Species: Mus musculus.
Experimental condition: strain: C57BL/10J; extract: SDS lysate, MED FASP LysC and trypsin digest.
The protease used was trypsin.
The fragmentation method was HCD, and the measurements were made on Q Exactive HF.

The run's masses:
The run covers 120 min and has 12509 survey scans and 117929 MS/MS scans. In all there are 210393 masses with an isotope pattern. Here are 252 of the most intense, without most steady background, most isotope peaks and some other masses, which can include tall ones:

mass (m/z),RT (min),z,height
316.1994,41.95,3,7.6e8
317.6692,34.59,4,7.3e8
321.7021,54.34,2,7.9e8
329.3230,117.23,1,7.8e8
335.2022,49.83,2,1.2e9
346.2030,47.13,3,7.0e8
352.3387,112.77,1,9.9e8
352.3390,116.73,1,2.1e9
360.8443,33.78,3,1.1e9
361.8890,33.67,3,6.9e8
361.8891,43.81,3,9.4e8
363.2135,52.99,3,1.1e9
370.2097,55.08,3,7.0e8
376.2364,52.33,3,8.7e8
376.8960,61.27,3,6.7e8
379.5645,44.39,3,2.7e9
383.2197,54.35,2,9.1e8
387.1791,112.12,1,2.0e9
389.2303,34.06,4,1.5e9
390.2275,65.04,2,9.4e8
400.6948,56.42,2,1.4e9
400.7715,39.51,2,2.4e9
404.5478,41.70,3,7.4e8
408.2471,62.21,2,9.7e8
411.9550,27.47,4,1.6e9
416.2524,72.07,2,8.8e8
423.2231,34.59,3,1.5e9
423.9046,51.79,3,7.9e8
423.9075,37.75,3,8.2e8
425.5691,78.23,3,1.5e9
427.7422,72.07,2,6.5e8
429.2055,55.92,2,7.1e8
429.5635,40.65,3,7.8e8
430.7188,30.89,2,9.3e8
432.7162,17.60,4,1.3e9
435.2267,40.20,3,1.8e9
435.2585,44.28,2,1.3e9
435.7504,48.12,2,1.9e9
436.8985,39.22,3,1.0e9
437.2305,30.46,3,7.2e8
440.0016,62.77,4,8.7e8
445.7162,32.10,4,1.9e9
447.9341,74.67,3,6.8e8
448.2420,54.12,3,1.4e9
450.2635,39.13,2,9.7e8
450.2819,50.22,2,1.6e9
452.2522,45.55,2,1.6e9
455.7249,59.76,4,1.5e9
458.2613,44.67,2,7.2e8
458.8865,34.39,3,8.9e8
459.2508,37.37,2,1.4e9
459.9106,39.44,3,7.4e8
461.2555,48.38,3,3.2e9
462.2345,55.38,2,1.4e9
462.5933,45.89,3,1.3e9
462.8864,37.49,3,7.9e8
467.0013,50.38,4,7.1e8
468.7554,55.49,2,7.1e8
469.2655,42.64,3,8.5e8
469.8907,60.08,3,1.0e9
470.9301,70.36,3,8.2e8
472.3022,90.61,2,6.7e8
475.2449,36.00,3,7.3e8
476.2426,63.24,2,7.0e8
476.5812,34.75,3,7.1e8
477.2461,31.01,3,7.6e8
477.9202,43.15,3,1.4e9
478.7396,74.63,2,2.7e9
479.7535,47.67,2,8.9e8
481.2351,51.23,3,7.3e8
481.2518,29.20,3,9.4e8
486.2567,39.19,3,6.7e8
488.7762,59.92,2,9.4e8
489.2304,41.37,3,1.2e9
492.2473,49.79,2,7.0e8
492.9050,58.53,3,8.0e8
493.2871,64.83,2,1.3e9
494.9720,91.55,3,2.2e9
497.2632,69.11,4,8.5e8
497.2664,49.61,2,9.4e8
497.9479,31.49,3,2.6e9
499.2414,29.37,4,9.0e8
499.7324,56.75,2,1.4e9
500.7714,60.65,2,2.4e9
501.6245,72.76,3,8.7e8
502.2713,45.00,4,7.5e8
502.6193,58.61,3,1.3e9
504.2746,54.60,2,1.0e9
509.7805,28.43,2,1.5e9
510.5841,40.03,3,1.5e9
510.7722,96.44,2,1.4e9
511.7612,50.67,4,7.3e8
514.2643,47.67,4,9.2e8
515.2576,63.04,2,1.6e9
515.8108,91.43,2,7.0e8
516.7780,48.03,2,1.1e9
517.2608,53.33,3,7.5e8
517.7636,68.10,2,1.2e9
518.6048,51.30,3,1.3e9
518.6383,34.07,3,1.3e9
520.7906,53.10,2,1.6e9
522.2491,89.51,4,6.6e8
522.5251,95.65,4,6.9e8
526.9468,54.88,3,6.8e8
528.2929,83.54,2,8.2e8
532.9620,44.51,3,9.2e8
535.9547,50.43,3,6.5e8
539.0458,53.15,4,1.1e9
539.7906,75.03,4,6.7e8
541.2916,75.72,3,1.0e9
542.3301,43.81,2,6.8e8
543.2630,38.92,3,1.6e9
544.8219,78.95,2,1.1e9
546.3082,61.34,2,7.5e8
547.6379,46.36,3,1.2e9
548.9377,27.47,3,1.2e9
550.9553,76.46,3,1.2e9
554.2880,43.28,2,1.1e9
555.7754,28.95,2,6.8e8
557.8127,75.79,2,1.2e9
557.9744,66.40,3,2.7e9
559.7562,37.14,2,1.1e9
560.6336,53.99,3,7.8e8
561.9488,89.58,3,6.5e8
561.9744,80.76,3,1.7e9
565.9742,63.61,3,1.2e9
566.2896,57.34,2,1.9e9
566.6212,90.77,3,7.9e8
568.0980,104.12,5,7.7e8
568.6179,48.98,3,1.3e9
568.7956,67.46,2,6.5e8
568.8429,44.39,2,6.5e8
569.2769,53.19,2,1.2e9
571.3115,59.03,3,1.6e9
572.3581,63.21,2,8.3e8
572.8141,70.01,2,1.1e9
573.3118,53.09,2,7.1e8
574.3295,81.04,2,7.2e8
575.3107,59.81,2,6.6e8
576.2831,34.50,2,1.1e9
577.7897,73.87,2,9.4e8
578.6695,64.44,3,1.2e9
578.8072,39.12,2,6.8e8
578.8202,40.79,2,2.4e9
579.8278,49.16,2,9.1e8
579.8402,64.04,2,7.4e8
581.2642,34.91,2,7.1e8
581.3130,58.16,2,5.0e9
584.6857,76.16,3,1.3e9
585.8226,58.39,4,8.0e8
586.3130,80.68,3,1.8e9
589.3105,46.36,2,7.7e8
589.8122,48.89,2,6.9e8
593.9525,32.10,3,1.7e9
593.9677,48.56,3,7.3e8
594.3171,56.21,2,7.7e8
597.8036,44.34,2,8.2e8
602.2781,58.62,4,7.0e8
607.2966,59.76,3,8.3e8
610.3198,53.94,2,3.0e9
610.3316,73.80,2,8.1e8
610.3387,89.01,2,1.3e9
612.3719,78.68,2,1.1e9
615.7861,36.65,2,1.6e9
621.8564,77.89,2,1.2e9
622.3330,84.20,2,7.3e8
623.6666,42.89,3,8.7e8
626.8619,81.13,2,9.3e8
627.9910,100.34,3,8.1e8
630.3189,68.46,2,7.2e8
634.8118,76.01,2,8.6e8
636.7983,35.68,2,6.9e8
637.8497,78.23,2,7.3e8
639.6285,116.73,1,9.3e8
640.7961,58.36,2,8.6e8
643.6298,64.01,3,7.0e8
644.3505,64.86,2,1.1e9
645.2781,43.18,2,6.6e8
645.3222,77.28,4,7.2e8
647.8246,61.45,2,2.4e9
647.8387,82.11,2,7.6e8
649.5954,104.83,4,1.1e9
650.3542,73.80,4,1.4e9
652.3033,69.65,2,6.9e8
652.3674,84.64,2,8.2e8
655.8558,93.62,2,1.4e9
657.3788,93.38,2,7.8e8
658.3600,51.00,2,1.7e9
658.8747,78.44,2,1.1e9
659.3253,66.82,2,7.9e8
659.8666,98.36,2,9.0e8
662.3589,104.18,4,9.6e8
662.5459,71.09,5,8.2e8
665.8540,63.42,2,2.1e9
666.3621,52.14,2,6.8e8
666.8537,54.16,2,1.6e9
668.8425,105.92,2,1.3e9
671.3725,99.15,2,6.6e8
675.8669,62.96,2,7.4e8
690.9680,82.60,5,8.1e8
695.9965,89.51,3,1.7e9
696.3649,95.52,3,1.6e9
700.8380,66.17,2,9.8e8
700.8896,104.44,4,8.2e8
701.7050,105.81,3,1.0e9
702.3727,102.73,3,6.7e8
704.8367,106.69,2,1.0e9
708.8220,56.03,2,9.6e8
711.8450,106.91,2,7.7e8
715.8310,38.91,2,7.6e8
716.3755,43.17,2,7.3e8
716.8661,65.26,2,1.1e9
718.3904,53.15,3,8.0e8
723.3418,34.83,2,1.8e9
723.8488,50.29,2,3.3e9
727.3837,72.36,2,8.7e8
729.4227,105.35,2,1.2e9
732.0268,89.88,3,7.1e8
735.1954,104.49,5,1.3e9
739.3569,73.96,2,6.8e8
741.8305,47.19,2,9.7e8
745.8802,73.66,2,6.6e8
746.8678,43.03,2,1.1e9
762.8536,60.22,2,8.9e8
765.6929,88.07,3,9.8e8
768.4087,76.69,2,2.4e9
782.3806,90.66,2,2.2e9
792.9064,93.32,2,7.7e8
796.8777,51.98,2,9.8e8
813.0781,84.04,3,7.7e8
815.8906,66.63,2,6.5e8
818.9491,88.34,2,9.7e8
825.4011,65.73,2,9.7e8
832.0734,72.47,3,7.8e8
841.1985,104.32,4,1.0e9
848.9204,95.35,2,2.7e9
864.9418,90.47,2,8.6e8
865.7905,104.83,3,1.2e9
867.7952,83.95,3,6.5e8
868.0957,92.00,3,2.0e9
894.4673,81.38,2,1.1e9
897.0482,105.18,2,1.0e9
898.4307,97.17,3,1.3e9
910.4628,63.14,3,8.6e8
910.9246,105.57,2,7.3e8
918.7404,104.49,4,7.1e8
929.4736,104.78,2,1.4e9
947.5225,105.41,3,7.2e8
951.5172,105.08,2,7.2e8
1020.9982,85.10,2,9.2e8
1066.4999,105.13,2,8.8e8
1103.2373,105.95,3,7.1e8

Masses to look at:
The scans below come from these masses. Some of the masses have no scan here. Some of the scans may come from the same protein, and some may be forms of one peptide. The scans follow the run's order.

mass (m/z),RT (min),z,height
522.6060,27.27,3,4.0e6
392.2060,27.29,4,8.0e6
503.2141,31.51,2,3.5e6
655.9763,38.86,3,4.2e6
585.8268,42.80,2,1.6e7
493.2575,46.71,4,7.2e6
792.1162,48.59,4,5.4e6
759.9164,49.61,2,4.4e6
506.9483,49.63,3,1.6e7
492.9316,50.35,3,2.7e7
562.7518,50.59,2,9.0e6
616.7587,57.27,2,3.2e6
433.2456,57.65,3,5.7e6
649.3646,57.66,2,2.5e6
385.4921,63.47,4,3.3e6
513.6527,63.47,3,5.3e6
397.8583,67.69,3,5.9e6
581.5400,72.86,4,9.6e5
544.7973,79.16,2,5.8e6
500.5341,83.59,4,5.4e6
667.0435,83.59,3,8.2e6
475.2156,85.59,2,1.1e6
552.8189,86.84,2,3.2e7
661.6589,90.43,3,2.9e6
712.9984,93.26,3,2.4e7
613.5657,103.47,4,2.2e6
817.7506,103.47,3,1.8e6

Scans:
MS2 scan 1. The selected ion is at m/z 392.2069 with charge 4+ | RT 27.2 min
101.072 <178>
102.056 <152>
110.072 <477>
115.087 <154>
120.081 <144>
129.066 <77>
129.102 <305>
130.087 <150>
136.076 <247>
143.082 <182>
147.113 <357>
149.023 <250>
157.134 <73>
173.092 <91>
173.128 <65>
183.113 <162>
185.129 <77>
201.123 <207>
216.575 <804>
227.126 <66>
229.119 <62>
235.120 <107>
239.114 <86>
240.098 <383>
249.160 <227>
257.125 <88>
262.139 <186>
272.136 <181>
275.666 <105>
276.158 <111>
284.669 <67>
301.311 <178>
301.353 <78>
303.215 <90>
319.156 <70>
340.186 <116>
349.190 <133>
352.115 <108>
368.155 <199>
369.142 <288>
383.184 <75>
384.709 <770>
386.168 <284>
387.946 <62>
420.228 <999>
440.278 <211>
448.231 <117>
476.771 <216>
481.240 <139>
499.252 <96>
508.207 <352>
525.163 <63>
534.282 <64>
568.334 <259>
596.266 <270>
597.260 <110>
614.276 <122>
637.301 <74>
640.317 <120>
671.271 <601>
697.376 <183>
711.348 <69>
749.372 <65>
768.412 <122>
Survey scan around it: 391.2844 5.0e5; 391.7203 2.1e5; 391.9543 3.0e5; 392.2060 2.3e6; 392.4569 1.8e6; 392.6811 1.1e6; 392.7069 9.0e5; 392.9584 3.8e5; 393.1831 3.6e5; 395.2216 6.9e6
Call: QQELDLAAEQHRK (firm, 99%)
Protein: Triple functional domain protein (Trio, Q0KL02)
Interpreted peaks:
mz,ion
420.23,y7++
384.71,y6++
110.07,immonium H
240.10,b2-NH3
147.11,y1
129.10,y1-H2O
369.14,b3-NH3
386.17,b3
596.27,b5-H2O
568.33,y4
476.77,y8++
440.28,y3
201.12,int. LD-CO
368.16,b3-H2O
697.38,y5
143.08,int. AA
101.07,a1
115.09,int. AA-CO
102.06,immonium E
130.09,y1-NH3
481.24,b4-H2O
349.19,y5++
768.41,y6
614.28,b5
340.19,y5-H2O++
276.16,y4-NH3++
597.26,b5-NH3
499.25,b4
303.22,y2
257.13,b2
239.11,b2-H2O
185.13,int. LA
157.13,int. LA-CO
284.67,y4++
534.28,y9++
229.12,int. LD
387.95,parent-NH3++++

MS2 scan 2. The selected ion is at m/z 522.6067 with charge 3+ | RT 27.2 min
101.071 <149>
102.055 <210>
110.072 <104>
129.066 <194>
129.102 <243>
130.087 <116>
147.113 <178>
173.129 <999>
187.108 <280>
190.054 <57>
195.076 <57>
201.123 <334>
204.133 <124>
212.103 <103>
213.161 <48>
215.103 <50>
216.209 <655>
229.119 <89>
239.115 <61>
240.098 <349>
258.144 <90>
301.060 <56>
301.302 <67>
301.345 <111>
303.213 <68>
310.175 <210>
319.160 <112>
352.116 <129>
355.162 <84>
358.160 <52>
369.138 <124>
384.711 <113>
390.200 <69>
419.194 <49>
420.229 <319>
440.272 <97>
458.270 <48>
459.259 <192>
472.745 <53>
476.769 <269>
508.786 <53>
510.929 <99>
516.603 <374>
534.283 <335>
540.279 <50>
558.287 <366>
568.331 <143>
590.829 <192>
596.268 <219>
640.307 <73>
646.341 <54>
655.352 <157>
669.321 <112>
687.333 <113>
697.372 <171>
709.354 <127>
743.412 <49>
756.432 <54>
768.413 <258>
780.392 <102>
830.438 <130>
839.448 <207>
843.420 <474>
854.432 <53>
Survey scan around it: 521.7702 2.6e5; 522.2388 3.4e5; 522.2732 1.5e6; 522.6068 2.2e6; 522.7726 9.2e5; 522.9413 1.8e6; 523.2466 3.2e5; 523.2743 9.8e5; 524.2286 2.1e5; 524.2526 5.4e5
Same neutral mass as scan 1, at another charge and at about the same time. The peaks in common include that scan's y3, y4, y5, y6, y6++, y7++, y8++ and y9++.
Call: QQELDLAAEQHRK (firm, 99%)
Protein: Triple functional domain protein (Trio, Q0KL02)
Interpreted peaks:
mz,ion
516.60,parent-H2O+++
240.10,b2-NH3
534.28,y9++
201.12,int. LD-CO
420.23,y7++
476.77,y8++
768.41,y6
129.10,y1-H2O
596.27,b5-H2O
102.06,immonium E
839.45,y7
590.83,y10++
147.11,y1
697.37,y5
655.35,y11++
101.07,a1
568.33,y4
709.35,b6-H2O
369.14,b3-NH3
130.09,y1-NH3
384.71,y6++
110.07,immonium H
780.39,b7-H2O
440.27,y3
229.12,int. LD
303.21,y2
239.12,b2-H2O
646.34,y11-H2O++
358.16,int. ELD

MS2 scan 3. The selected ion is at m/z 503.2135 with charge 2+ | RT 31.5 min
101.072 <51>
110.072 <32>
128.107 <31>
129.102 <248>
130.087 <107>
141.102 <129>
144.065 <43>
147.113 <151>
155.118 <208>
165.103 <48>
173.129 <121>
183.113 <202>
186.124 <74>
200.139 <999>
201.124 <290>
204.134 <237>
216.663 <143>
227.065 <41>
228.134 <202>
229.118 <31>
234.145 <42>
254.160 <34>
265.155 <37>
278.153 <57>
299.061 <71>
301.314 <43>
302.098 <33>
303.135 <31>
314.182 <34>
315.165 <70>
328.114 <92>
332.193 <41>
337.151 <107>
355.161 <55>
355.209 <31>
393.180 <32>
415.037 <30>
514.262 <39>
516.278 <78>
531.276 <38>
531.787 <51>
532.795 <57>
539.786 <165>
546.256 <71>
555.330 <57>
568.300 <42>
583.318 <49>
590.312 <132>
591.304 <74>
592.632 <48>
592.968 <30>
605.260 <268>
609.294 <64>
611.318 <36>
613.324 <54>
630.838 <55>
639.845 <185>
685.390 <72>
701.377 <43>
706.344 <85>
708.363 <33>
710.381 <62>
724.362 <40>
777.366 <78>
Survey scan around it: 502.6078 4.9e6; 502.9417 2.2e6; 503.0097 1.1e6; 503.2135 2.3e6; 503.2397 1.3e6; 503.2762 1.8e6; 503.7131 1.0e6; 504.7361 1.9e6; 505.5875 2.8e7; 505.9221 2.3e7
Call: EDGVPDDMK (good, 90%)
Protein: Triple functional domain protein (Trio, Q0KL02)
Interpreted peaks:
mz,ion
605.26,y5
129.10,y1-H2O
147.11,y1
130.09,y1-NH3
278.15,y2
227.07,b2-H2O
302.10,b3
393.18,y3
303.14,y5++

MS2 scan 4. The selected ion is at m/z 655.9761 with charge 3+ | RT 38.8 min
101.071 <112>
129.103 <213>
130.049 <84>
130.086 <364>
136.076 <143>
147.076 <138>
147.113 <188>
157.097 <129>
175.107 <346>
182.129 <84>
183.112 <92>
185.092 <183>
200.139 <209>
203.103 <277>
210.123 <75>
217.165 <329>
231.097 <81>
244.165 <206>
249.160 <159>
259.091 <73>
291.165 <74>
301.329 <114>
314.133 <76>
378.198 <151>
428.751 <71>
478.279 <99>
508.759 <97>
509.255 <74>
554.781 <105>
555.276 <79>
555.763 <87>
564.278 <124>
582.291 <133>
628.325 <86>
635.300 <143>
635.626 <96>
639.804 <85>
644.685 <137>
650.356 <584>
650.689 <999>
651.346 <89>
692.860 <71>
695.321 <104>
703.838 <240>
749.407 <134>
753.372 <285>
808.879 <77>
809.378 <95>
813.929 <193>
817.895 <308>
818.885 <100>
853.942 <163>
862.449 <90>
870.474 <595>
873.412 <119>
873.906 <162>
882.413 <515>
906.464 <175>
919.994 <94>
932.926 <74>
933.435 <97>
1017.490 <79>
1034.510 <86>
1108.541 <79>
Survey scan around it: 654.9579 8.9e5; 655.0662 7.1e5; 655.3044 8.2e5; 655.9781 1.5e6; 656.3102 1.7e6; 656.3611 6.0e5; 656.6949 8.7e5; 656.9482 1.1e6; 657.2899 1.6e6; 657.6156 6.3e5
Call: TTEEVQDTDRQVWSGSK (firm, 99%)
Protein: Protein OS-9 (Os9, Q8K2C7)
Interpreted peaks:
mz,ion
882.41,y15++
130.09,y1-NH3
175.11,a2
817.90,y14++
753.37,y13++
203.10,b2
703.84,y12++
129.10,y1-H2O
147.11,y1
185.09,b2-H2O
873.91,y15-NH3++
378.20,y4
582.29,y10++
564.28,y5
873.41,y15-H2O++
101.07,immonium Q
695.32,y12-NH3++
933.44,y16++ isotope
809.38,y14-NH3++
639.80,y11++
808.88,y14-H2O++
314.13,b3-H2O
291.17,y3
932.93,y16++

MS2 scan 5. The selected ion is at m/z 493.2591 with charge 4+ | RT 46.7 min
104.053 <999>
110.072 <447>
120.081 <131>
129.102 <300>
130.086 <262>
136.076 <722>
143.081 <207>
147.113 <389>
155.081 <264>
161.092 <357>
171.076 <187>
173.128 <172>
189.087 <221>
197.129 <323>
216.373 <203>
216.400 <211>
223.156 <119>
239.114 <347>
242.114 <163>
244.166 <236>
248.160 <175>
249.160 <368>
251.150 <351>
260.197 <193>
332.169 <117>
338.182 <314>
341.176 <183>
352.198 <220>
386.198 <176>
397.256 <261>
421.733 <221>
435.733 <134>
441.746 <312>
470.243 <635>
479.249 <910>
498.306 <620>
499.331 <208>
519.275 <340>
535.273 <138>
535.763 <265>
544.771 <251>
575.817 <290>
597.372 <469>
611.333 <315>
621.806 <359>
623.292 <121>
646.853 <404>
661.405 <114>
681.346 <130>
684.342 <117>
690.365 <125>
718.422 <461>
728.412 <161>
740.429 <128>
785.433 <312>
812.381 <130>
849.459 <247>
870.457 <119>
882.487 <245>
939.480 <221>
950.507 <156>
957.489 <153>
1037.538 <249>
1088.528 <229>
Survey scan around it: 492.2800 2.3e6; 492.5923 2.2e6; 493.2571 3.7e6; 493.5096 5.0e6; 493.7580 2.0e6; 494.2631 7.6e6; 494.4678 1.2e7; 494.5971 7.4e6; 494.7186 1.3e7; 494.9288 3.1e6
Call: YLHRNSVSMPGMVTHIK (firm, 99%)
Protein: Triple functional domain protein (Trio, Q0KL02)
Interpreted peaks:
mz,ion
104.05,immonium M
479.25,b8++
136.08,immonium Y
470.24,b8-H2O++
498.31,y4
597.37,y5
110.07,immonium H
147.11,y1
249.16,a2
621.81,b11++
251.15,int. LH
239.11,int. TH
338.18,int. VTH
441.75,y8++
785.43,y7
129.10,y1-H2O
535.76,b9-H2O++
155.08,int. PG
130.09,y1-NH3
397.26,y3
544.77,b9++
882.49,y8
1088.53,b9
939.48,b8-H2O
352.20,int. THI
260.20,y2
386.20,b6++
728.41,y6
957.49,b8
435.73,b7++
623.29,int. PGMVTH
223.16,int. LH-CO
870.46,b7

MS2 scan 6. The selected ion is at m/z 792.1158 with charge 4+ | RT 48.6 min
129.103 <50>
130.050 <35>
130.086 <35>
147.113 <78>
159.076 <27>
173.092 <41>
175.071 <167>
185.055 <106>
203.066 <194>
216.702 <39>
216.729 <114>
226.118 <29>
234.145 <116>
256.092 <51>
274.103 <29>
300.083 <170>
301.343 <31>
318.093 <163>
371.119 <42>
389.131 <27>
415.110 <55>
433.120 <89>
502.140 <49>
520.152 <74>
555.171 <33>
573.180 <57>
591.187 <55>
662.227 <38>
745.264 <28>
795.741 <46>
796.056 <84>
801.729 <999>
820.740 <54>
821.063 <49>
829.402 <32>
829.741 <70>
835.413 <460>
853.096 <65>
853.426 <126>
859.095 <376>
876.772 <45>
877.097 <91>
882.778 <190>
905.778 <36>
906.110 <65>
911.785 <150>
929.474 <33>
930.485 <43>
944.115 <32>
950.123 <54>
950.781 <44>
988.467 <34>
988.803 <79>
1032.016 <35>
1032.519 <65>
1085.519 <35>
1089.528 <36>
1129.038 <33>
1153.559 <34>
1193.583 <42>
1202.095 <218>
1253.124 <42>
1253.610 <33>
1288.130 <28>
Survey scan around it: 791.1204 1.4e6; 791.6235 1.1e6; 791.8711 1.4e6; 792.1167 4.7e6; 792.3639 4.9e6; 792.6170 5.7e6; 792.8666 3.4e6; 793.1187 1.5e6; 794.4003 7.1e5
Call: DSDDSAATPQDETIEERGRNEGLSSGTLSK (good, 90%)
Protein: Triple functional domain protein (Trio, Q0KL02)
Interpreted peaks:
mz,ion
801.73,y22+++
835.41,y23+++
859.10,y24+++
1202.10,y22++
203.07,b2
882.78,y25+++
300.08,b3-H2O
175.07,a2
318.09,b3
911.79,y26+++
234.15,y2
185.06,b2-H2O
433.12,b4
988.80,y28+++ isotope
147.11,y1
520.15,b5
1032.52,y19++ isotope
573.18,b6-H2O
415.11,b4-H2O
591.19,b6
950.12,y27+++
256.09,int. DSA-H2O
129.10,y1-H2O
502.14,b5-H2O
1193.58,y22-NH3++
173.09,int. AT
662.23,b7
1089.53,y20++
1032.02,y19++
130.09,y1-NH3
988.47,y28+++
1153.56,y21++
274.10,int. DSA
226.12,int. PQ
745.26,b8-H2O
1288.13,y24++
389.13,int. DDSA
159.08,int. SA

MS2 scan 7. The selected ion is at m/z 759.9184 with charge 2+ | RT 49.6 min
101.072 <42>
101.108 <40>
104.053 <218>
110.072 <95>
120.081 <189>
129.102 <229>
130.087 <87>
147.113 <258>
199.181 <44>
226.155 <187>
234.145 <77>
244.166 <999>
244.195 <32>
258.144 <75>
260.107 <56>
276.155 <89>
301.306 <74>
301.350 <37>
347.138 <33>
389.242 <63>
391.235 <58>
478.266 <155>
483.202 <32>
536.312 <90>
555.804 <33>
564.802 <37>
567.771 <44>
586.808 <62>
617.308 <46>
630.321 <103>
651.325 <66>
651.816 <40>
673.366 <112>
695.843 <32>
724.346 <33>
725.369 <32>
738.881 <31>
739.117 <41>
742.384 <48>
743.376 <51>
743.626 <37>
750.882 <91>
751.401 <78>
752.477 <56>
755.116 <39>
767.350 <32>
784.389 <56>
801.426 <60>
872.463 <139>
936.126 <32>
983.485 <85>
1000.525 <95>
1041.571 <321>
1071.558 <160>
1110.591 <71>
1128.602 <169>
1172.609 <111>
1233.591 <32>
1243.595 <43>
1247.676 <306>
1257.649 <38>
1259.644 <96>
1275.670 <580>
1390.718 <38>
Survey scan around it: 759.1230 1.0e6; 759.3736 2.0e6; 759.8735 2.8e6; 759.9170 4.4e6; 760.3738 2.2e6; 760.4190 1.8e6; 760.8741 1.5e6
Call: LLQRIQSSDSFPK (good, 90%)
Protein: Triple functional domain protein (Trio, Q0KL02)
Interpreted peaks:
mz,ion
244.17,y2
1275.67,b11
1041.57,b9
1247.68,a11
147.11,y1
129.10,y1-H2O
120.08,immonium F
226.16,y2-H2O
1128.60,b10
478.27,y4
130.09,y1-NH3
751.40,parent-NH3++
1110.59,b10-H2O
391.24,y3
752.48,b6
199.18,a2
101.07,immonium Q
101.11,immonium K
1257.65,b11-H2O
564.80,b10++
555.80,b10-H2O++
767.35,y7

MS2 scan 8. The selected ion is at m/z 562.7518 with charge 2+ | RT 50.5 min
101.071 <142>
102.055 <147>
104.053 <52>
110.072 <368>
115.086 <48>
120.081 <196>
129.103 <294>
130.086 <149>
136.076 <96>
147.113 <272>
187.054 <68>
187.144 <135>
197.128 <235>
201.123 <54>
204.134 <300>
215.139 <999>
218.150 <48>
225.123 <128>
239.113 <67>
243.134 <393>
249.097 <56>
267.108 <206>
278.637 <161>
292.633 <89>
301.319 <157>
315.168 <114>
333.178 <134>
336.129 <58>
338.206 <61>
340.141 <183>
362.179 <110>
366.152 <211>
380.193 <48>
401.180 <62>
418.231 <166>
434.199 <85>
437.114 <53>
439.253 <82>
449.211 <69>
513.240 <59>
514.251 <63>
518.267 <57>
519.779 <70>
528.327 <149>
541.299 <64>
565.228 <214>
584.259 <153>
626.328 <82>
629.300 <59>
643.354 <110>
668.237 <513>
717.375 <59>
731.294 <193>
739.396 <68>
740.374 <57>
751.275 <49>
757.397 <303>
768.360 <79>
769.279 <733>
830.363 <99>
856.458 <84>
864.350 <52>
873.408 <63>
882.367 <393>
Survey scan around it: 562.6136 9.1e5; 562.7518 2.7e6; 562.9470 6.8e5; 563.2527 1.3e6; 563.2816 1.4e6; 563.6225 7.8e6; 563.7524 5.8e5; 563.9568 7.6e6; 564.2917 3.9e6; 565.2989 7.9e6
Call: ELLTCCEEGK (firm, 99%)
Protein: Triple functional domain protein (Trio, Q0KL02) (or a close relative)
Interpreted peaks:
mz,ion
215.14,a2
769.28,y7
668.24,y6
882.37,y8
243.13,b2
204.13,y2
129.10,y1-H2O
147.11,y1
565.23,y5
130.09,y1-NH3
102.06,a1
333.18,y3
225.12,b2-H2O
315.17,y3-H2O
439.25,b4-H2O
338.21,b3-H2O
437.11,int. TCCE
864.35,y8-H2O
751.28,y7-H2O

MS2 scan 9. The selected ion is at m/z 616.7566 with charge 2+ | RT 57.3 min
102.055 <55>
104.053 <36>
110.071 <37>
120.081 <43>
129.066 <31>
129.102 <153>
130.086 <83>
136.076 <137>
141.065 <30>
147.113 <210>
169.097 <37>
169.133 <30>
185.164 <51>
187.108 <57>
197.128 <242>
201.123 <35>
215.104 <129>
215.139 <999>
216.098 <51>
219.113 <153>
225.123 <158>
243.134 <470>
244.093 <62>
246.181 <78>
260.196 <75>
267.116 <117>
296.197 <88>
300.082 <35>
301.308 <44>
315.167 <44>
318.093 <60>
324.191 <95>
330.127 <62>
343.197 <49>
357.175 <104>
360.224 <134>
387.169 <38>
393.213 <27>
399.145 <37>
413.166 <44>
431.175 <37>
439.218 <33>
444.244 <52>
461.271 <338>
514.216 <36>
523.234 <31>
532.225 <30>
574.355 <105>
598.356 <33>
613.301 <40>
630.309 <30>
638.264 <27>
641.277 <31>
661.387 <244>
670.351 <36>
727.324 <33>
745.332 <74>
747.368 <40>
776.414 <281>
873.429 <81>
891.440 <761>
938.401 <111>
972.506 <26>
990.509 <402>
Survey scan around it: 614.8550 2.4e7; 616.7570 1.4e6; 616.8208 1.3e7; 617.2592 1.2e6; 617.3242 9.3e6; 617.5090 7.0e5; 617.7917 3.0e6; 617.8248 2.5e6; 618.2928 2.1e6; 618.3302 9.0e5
Call: YMSNVDSWCK (good, 90%)
Protein: Triple functional domain protein (Trio, Q0KL02)
Interpreted peaks:
mz,ion
147.11,y1
129.10,y1-H2O
136.08,immonium Y
267.12,a2
938.40,y8
130.09,y1-NH3
104.05,immonium M
523.23,y4
638.26,y5
Likely interfering peptide: ELVDDSITNVK, 2+, precursor 616.82. Ions: b2 243.13, y2 246.18, y3 360.22, y4 461.27, y5 574.36, y6 661.39, y7 776.41, y8 891.44, y9 990.51

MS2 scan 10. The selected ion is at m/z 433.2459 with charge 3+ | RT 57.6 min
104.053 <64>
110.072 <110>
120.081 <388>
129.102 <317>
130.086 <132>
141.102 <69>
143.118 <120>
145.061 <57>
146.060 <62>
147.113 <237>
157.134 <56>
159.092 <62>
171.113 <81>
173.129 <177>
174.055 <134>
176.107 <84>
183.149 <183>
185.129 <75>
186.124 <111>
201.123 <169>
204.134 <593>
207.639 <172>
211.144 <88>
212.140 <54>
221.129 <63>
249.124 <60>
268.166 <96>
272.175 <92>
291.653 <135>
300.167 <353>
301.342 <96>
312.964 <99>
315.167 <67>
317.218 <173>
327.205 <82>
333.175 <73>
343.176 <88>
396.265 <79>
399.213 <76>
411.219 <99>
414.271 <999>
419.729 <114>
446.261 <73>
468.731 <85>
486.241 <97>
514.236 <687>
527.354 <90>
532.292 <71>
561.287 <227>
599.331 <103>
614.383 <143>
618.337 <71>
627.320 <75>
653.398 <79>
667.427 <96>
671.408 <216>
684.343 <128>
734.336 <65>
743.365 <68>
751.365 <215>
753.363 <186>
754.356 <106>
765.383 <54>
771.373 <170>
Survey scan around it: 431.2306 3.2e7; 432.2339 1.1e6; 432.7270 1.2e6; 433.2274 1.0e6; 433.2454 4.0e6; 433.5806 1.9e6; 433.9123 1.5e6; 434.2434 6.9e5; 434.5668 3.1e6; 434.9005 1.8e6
Call: DARGNLGSLPLGK (firm, 99%)
Protein: Triple functional domain protein (Trio, Q0KL02)
Interpreted peaks:
mz,ion
414.27,y4
514.24,b5
204.13,y2
129.10,y1-H2O
147.11,y1
671.41,y7
753.36,b8-H2O
183.15,int. LP-CO
173.13,int. SL-CO
317.22,y3
207.64,y4++
771.37,b8
201.12,int. SL
614.38,y6
130.09,y1-NH3
684.34,b7
143.12,int. LG-CO
186.12,y2-H2O
486.24,a5
268.17,int. PLG
527.35,y5
343.18,b3
211.14,int. LP
327.21,y7-H2O++
171.11,int. LG
653.40,y7-H2O
627.32,b6
145.06,int. GS

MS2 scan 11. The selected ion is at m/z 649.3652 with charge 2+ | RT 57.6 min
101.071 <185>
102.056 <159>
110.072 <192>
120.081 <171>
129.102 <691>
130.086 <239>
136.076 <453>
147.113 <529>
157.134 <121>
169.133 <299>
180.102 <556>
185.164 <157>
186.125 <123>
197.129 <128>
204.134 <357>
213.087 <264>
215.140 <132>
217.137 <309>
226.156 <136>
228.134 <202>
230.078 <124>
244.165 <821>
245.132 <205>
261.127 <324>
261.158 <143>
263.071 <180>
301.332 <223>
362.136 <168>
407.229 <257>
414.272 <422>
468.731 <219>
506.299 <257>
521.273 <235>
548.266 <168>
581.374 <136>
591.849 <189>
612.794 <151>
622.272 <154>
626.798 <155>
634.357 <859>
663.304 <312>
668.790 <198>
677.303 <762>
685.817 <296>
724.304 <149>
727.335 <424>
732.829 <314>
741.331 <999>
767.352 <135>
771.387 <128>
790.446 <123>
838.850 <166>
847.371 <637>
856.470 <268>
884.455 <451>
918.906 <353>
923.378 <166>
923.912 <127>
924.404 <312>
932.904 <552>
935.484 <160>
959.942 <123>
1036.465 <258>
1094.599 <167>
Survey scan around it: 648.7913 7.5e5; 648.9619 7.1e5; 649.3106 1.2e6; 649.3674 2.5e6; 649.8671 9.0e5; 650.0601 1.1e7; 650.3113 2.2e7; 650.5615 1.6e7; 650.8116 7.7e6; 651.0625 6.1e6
Same neutral mass as scan 10, in a different charge state and at about the same time. The peaks in common include scan 10's b8, y1, y2 and y4.
Call: DARGNLGSLPLGK (good, 90%)
Protein: Triple functional domain protein (Trio, Q0KL02)
Interpreted peaks:
mz,ion
129.10,y1-H2O
147.11,y1
884.46,b9
414.27,y4
204.13,y2
856.47,a9
130.09,y1-NH3
591.85,y12++
1094.60,b11
771.39,b8
186.13,y2-H2O
Likely interfering peptide: NDVCRPGRYYEQPDNGVLNYPK, 4+, precursor 650.06. Ions: b2 230.08, y2 244.17, y3 407.23, y4 521.27, y5 634.36, y7 790.45

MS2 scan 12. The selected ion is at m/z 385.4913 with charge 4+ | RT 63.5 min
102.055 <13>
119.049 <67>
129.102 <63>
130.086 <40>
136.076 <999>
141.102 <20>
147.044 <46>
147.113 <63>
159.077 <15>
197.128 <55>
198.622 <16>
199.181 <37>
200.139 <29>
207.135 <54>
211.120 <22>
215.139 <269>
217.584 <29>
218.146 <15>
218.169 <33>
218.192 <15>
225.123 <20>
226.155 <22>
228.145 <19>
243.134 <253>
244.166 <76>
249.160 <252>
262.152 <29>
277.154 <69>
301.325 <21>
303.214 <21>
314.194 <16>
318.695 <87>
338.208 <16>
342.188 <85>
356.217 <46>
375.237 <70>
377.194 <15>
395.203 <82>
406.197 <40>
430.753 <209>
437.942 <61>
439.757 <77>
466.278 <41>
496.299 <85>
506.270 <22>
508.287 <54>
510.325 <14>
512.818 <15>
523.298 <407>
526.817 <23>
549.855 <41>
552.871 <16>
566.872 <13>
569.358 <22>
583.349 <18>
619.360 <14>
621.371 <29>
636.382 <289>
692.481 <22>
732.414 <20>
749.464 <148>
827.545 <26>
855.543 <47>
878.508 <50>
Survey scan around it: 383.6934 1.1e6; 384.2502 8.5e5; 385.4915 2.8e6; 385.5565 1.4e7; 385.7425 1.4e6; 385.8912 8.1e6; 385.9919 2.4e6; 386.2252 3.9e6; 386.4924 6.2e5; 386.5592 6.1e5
Call: ARNVPVRLLLYPK (good, 90%)
Protein: Acylamino-acid-releasing enzyme (Apeh, Q8R146)
Interpreted peaks:
mz,ion
136.08,immonium Y
342.19,b3
244.17,y2
147.11,y1
129.10,y1-H2O
437.94,y11+++
549.86,y9++
130.09,y1-NH3
226.16,y2-H2O
692.48,int. PVRLLL
211.12,b2-NH3
228.15,b2
314.19,a3
619.36,b6-H2O
510.33,b9++
566.87,b10++
Likely interfering peptide: YLELLGYRK, 3+, precursor 385.56. Ions: b2 277.15, y2 303.21, b3 406.20, y3 466.28, y4 523.30, y5 636.38, y6 749.46, y7 878.51

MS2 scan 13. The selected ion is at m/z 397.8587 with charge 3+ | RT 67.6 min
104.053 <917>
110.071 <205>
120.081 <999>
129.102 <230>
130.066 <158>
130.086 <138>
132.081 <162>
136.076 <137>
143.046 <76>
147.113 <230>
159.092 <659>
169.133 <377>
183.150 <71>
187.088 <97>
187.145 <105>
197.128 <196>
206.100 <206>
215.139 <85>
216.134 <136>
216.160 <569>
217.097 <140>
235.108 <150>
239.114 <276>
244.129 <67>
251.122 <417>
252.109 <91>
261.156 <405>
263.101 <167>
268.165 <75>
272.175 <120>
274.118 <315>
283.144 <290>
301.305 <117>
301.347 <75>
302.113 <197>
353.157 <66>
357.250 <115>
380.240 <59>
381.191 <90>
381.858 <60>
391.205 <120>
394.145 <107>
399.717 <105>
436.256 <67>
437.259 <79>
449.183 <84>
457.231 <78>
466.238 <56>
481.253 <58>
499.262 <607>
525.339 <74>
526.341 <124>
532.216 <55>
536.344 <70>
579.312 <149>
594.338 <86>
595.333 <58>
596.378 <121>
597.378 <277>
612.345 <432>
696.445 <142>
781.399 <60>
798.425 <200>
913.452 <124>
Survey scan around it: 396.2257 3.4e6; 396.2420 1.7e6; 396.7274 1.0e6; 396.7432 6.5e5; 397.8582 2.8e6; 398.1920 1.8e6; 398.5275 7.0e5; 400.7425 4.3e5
Call: MFDWITHNK (firm, 99%)
Protein: Triple functional domain protein (Trio, Q0KL02)
Interpreted peaks:
mz,ion
120.08,immonium F
104.05,immonium M
159.09,immonium W
499.26,y4
612.35,y5
251.12,a2
261.16,y2
274.12,int. DW-CO
239.11,int. TH
147.11,y1
129.10,y1-H2O
110.07,immonium H
798.43,y6
302.11,int. DW
197.13,int. IT-H2O
263.10,int. FD
235.11,int. FD-CO
130.09,y1-NH3
913.45,y7
391.21,y6-NH3++
394.15,b3
187.15,int. IT-CO
399.72,y6++
252.11,int. HN
381.19,y3-NH3
594.34,y5-H2O
215.14,int. IT
449.18,int. FDW
457.23,y7++
244.13,y2-NH3
353.16,int. THN
781.40,y6-NH3
481.25,y4-H2O
466.24,int. ITHN

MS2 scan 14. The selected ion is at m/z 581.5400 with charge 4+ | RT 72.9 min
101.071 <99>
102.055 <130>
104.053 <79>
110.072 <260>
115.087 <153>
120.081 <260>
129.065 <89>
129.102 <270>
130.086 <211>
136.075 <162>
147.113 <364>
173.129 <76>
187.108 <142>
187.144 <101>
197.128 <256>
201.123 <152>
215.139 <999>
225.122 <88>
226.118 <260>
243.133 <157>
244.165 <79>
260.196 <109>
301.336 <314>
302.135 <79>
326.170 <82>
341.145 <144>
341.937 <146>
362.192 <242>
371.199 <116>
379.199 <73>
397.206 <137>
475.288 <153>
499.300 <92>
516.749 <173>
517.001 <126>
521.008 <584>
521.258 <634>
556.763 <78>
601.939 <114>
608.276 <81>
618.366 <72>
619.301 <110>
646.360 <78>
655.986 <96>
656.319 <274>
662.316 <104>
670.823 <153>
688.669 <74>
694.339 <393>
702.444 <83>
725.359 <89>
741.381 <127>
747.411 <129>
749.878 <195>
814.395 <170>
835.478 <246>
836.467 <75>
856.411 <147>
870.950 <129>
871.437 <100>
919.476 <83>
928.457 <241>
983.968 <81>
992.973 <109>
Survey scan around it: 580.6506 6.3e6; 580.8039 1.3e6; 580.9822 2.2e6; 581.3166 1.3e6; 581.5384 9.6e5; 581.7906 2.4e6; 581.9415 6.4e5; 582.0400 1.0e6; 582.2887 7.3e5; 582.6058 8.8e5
Call: ELPQDLEGARNMIDEHSQLK (firm, 99%)
Protein: Triple functional domain protein (Trio, Q0KL02)
Interpreted peaks:
mz,ion
215.14,a2
521.26,y18++++ isotope
521.01,y18++++
694.34,y18+++
147.11,y1
129.10,y1-H2O
110.07,immonium H
226.12,int. PQ
362.19,y6-H2O++
928.46,y16++
130.09,y1-NH3
749.88,y13++
814.40,y14++
243.13,b2
475.29,y4
856.41,y7
341.15,int. PQD
102.06,a1
870.95,y15++
741.38,y6
371.20,y6++
619.30,y16+++
260.20,y2
101.07,immonium Q
129.07,int. GA
725.36,b13-H2O++
225.12,b2-H2O
983.97,y17-NH3++
104.05,immonium M

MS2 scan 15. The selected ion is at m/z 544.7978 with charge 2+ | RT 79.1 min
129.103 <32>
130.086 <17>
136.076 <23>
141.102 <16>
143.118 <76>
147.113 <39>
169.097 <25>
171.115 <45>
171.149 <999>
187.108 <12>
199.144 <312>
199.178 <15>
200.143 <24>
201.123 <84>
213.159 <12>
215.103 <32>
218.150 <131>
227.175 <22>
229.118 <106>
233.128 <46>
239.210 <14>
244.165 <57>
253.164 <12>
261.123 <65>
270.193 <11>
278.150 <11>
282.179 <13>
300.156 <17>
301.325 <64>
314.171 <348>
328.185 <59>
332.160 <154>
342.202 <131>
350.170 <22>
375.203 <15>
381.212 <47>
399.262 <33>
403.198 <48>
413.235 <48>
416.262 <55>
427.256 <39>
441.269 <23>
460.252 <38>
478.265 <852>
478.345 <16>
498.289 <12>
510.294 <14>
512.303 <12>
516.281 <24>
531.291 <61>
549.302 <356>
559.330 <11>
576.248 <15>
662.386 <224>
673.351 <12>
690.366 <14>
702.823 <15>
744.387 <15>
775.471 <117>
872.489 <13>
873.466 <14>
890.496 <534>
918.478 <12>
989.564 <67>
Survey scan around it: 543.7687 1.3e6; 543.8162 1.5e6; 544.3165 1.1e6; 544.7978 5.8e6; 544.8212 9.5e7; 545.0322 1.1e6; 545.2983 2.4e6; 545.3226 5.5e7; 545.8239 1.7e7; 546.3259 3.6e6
Call: AVEVMCIVPK (good, 90%)
Protein: Triple functional domain protein (Trio, Q0KL02)
Interpreted peaks:
mz,ion
143.12,a2
244.17,y2
381.21,b4-H2O
171.12,b2
147.11,y1
129.10,y1-H2O
130.09,y1-NH3
300.16,b3
690.37,y6
918.48,y8
559.33,y5
Likely interfering peptide: VVDLLAPYAK, 2+, precursor 544.82. Ions: b2 199.14, y2 218.15, b3 314.17, b4 427.26, y4 478.27, y5 549.30, y6 662.39, y7 775.47, y8 890.50, y9 989.56

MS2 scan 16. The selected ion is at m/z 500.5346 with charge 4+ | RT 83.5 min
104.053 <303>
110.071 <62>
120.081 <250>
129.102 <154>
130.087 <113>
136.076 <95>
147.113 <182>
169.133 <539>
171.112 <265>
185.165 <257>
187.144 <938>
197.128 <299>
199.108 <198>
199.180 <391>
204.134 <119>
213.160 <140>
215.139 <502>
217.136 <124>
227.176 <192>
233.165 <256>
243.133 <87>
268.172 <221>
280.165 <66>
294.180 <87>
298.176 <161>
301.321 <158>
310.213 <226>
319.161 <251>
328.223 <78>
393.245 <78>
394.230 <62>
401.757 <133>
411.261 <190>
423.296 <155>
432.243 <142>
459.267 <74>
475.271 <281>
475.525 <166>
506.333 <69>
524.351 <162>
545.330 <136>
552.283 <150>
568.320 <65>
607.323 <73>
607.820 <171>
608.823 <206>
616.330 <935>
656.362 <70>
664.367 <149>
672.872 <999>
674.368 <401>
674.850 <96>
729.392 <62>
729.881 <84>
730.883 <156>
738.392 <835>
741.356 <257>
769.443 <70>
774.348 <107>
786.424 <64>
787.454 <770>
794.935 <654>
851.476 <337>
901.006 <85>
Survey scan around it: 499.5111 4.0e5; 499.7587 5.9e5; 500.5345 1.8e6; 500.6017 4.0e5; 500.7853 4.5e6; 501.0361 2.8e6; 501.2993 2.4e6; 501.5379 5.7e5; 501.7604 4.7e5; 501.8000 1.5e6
Call: TPVLLMLGQEDRRVPFK (firm, 99%)
Protein: Acylamino-acid-releasing enzyme (Apeh, Q8R146)
Interpreted peaks:
mz,ion
672.87,y11++
616.33,y10++
738.39,y12++
794.94,y13++
169.13,int. PV-CO
199.18,int. LL-CO
851.48,y14++
104.05,immonium M
197.13,int. PV
475.27,y16++++
171.11,a2
185.17,int. VL-CO
120.08,immonium F
310.21,int. PVL
268.17,y6+++
199.11,b2
227.18,int. LL
411.26,b4
147.11,y1
607.82,y10-NH3++
475.53,y16++++ isotope
298.18,b3
423.30,int. PVLL
129.10,y1-H2O
213.16,int. VL
401.76,y6++
130.09,y1-NH3
294.18,y2
901.01,y15++
729.88,y12-NH3++
393.25,b4-H2O
459.27,y7++
607.32,y10-H2O++
506.33,b5-H2O
280.17,b3-H2O
786.42,y13-NH3++
729.39,y12-H2O++
Likely interfering peptide: TLLEILDGK, 2+, precursor 501.30. Ions: y2 204.13, b2 215.14, y3 319.16, b3 328.22, y4 432.24, y5 545.33, y6 674.37, y7 787.45

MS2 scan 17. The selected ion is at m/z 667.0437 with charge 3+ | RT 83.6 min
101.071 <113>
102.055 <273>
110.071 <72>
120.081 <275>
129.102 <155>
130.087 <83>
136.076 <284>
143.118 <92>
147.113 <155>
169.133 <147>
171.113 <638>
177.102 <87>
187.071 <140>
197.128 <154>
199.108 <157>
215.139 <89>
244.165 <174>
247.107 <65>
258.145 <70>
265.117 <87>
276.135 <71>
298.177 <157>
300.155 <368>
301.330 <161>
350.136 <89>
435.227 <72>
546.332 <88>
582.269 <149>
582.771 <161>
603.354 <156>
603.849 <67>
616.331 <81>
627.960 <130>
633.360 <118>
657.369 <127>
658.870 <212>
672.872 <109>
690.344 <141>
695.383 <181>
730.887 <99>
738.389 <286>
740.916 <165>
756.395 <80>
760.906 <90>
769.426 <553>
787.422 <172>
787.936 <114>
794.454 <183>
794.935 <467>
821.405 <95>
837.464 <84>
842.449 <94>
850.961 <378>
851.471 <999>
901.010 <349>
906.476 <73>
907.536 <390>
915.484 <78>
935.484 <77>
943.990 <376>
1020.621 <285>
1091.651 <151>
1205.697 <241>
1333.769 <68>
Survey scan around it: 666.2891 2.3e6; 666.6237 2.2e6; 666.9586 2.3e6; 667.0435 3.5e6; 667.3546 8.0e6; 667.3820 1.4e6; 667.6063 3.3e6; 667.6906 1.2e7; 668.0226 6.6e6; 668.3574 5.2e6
The same neutral mass as scan 16, in a different charge state and at about the same time. Recurring here: scan 16's b3, y1, y10++, y11++, y12++, y13++, y14++ and y15++.
Call: TPVLLMLGQEDRRVPFK (good, 90%)
Protein: Acylamino-acid-releasing enzyme (Apeh, Q8R146)
Interpreted peaks:
mz,ion
851.47,y14++
171.11,a2
794.94,y13++
901.01,y15++
738.39,y12++
120.08,immonium F
102.06,immonium E
298.18,b3
199.11,b2
129.10,y1-H2O
147.11,y1
633.36,y16+++
101.07,immonium Q
672.87,y11++
130.09,y1-NH3
616.33,y10++
Likely interfering peptide: LGEYGFQNAILVRYTQK, 3+, precursor 667.36. Ions: b3 300.16, y5 695.38, y6 794.45, y7 907.54, y8 1020.62, y9 1091.65, y10 1205.70

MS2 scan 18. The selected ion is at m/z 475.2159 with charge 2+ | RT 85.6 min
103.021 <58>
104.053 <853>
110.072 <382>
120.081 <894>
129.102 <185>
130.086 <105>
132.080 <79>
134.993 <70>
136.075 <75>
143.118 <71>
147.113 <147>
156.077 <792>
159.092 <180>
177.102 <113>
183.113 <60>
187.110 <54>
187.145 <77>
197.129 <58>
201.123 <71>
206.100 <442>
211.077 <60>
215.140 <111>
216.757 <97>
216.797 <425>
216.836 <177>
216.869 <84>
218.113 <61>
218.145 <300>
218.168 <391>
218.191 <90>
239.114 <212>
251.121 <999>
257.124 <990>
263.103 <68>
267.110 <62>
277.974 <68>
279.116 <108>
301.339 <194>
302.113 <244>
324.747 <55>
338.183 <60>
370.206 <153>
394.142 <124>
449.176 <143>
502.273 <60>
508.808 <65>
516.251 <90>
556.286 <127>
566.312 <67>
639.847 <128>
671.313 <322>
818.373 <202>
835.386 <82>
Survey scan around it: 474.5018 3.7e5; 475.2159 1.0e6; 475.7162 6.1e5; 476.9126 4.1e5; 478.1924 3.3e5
Compared with scan 13, this peptide measures about 242.14 Da lighter. The peaks in common include scan 13's b3. Shifted by that mass: that scan's y4 to 257.12 (y2 here), y5 to 370.21 (y3 here), y6 to 556.29 (y4 here), y7 to 671.31 (y5 here).
Call: MFDWITH (firm, 99%)
Protein: Triple functional domain protein (Trio, Q0KL02)
Interpreted peaks:
mz,ion
251.12,a2
257.12,y2
120.08,immonium F
104.05,immonium M
156.08,y1
110.07,immonium H
671.31,y5
302.11,int. DW
239.11,y2-H2O
818.37,y6
159.09,immonium W
370.21,y3
556.29,y4
394.14,b3
215.14,int. IT
279.12,b2
187.15,int. IT-CO
263.10,int. FD
197.13,int. IT-H2O

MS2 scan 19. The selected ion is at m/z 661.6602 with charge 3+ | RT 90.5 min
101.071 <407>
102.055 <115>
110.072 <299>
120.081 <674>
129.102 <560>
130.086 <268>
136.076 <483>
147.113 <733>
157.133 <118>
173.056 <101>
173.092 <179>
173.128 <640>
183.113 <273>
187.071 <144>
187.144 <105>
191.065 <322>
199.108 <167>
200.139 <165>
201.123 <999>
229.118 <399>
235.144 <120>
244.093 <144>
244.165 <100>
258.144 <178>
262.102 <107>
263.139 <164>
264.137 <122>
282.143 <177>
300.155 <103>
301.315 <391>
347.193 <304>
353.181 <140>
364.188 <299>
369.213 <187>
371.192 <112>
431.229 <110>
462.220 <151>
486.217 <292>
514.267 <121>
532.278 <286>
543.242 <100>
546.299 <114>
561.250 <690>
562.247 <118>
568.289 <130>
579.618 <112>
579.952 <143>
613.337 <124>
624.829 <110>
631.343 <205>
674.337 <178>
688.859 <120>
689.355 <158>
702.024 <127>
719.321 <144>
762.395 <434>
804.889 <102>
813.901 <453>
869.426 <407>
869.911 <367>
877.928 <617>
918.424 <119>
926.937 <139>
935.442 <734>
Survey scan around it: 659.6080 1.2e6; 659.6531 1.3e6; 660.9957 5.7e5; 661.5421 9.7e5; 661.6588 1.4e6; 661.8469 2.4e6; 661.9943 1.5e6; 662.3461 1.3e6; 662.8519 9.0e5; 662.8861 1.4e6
Call: LDQCFQLRLFEQDAEK (firm, 99%)
Protein: Triple functional domain protein (Trio, Q0KL02) (or a close relative)
Interpreted peaks:
mz,ion
201.12,a2
935.44,y15++
147.11,y1
120.08,immonium F
877.93,y14++
129.10,y1-H2O
813.90,y13++
762.40,y12++
101.07,immonium Q
229.12,b2
347.19,y3
130.09,y1-NH3
258.14,y2-H2O
689.36,y11++ isotope
462.22,y4
719.32,y6
244.09,int. DQ
187.07,int. DA
926.94,y15-NH3++
568.29,y9++
688.86,y11++
102.06,immonium E
546.30,int. RLFE
624.83,y10++
804.89,y13-H2O++
Likely interfering peptide: TVYVSVLPTTADG, 2+, precursor 661.85. Ions: y2 191.07, y3 262.10, b3 364.19, y6 561.25, y7 674.34

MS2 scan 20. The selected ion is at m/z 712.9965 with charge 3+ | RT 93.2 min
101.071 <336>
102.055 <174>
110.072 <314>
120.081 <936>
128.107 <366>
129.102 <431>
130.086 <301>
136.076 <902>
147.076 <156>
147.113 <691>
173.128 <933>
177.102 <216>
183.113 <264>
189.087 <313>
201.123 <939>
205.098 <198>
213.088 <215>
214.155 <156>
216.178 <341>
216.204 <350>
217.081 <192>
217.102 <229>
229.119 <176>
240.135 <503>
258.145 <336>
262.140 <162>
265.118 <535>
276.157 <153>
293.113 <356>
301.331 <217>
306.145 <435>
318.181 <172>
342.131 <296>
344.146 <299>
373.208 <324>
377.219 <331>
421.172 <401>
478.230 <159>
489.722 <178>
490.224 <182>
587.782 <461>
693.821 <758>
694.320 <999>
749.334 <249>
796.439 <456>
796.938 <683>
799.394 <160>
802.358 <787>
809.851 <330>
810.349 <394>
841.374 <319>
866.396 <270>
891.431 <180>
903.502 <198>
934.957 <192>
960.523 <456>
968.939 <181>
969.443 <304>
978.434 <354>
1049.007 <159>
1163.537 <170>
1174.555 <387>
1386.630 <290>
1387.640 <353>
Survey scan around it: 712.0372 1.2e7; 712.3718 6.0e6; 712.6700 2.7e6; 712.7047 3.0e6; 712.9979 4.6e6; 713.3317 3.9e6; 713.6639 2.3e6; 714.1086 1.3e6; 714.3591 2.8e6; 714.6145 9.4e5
Call: YEQLPEDVGHCFVTWADK (good, 90%)
Protein: Triple functional domain protein (Trio, Q0KL02) (or a close relative)
Interpreted peaks:
mz,ion
120.08,immonium F
136.08,immonium Y
802.36,y14++
147.11,y1
265.12,a2
129.10,y1-H2O
421.17,b3
810.35,b14++ isotope
293.11,b2
978.43,y17-H2O++
101.07,immonium Q
809.85,b14++
110.07,immonium H
969.44,y8
130.09,y1-NH3
344.15,int. EDV
342.13,int. PED
102.06,immonium E
1163.54,y10
262.14,y2

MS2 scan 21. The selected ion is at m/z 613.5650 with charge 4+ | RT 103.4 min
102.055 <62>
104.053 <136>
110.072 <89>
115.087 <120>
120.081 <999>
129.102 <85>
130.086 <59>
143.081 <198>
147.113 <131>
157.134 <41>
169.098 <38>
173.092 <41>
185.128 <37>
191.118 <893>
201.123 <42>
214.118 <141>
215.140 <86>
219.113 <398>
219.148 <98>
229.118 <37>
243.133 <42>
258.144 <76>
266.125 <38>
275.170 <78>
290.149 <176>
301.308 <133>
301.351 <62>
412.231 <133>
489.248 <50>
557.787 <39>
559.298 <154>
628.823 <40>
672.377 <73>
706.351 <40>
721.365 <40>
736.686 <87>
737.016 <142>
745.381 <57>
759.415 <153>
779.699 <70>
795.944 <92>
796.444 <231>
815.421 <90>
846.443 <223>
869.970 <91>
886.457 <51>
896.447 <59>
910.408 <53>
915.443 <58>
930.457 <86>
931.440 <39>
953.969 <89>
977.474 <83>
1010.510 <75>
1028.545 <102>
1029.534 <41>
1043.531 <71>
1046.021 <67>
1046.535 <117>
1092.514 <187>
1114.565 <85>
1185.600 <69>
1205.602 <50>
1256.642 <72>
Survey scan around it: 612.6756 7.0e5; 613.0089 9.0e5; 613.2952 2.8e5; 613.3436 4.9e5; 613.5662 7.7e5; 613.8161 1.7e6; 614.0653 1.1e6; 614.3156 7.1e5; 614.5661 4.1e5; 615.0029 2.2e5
Call: AFAAALDERSTLLDMSSIFHQK (firm, 99%)
Protein: Triple functional domain protein (Trio, Q0KL02)
Interpreted peaks:
mz,ion
120.08,immonium F
191.12,a2
219.11,b2
846.44,y7
143.08,int. AA
1092.51,y9
290.15,b3
559.30,y4
759.42,y6
214.12,int. AAA
104.05,immonium M
412.23,y3
147.11,y1
115.09,int. AA-CO
953.97,y16++
110.07,immonium H
215.14,int. TL
129.10,y1-H2O
977.47,y8
275.17,y2
258.14,y2-NH3
1010.51,y17++
672.38,y5
1046.02,y18++
102.06,immonium E
130.09,y1-NH3
896.45,y15++
745.38,y13-NH3++
1205.60,y10
489.25,y8++
201.12,int. SI
157.13,int. AL-CO
721.37,y19+++
266.13,int. HQ
185.13,int. AL
229.12,int. LD

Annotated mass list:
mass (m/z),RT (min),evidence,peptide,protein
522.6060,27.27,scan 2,QQELDLAAEQHRK,Trio
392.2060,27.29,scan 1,QQELDLAAEQHRK,Trio
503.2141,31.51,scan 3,EDGVPDDMK,Trio
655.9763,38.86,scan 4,TTEEVQDTDRQVWSGSK,Os9
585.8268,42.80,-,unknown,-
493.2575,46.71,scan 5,YLHRNSVSMPGMVTHIK,Trio
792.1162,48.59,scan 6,DSDDSAATPQDETIEERGRNEGLSSGTLSK,Trio
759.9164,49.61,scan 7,LLQRIQSSDSFPK,Trio
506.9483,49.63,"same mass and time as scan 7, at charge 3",LLQRIQSSDSFPK,Trio
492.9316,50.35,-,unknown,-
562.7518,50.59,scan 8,ELLTCCEEGK,Trio (or a close relative)
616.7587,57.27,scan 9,YMSNVDSWCK,Trio
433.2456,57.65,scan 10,DARGNLGSLPLGK,Trio
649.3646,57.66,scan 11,DARGNLGSLPLGK,Trio
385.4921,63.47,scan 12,ARNVPVRLLLYPK,Apeh
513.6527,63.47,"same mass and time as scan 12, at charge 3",ARNVPVRLLLYPK,Apeh
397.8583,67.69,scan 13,MFDWITHNK,Trio
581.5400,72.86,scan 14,ELPQDLEGARNMIDEHSQLK,Trio
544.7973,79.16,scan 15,AVEVMCIVPK,Trio
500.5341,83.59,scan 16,TPVLLMLGQEDRRVPFK,Apeh
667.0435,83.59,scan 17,TPVLLMLGQEDRRVPFK,Apeh
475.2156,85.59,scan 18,MFDWITH,Trio
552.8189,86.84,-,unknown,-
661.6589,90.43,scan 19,LDQCFQLRLFEQDAEK,Trio (or a close relative)
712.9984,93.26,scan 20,YEQLPEDVGHCFVTWADK,Trio (or a close relative)
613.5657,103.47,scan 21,AFAAALDERSTLLDMSSIFHQK,Trio
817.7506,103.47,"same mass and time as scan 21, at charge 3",AFAAALDERSTLLDMSSIFHQK,Trio

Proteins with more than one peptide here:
- Scans 1, 2, 3, 5, 6, 7, 8, 9, 10, 11, 13, 14, 15, 18, 19, 20 and 21: 15 peptides of Triple functional domain protein (Trio, Q0KL02). These scans cover residues 245-264, 282-294, 336-360, 432-453, 457-466, 889-901, 1087-1103, 1362-1379, 1438-1447, 1817-1846, 2001-2009, 2131-2140 and 2439-2451 of its 3102 residues. 3 of the peptides could also come from a close relative.
- Scans 12, 16 and 17: 2 peptides of Acylamino-acid-releasing enzyme (Apeh, Q8R146). These scans cover residues 665-681 and 692-704 of its 732 residues.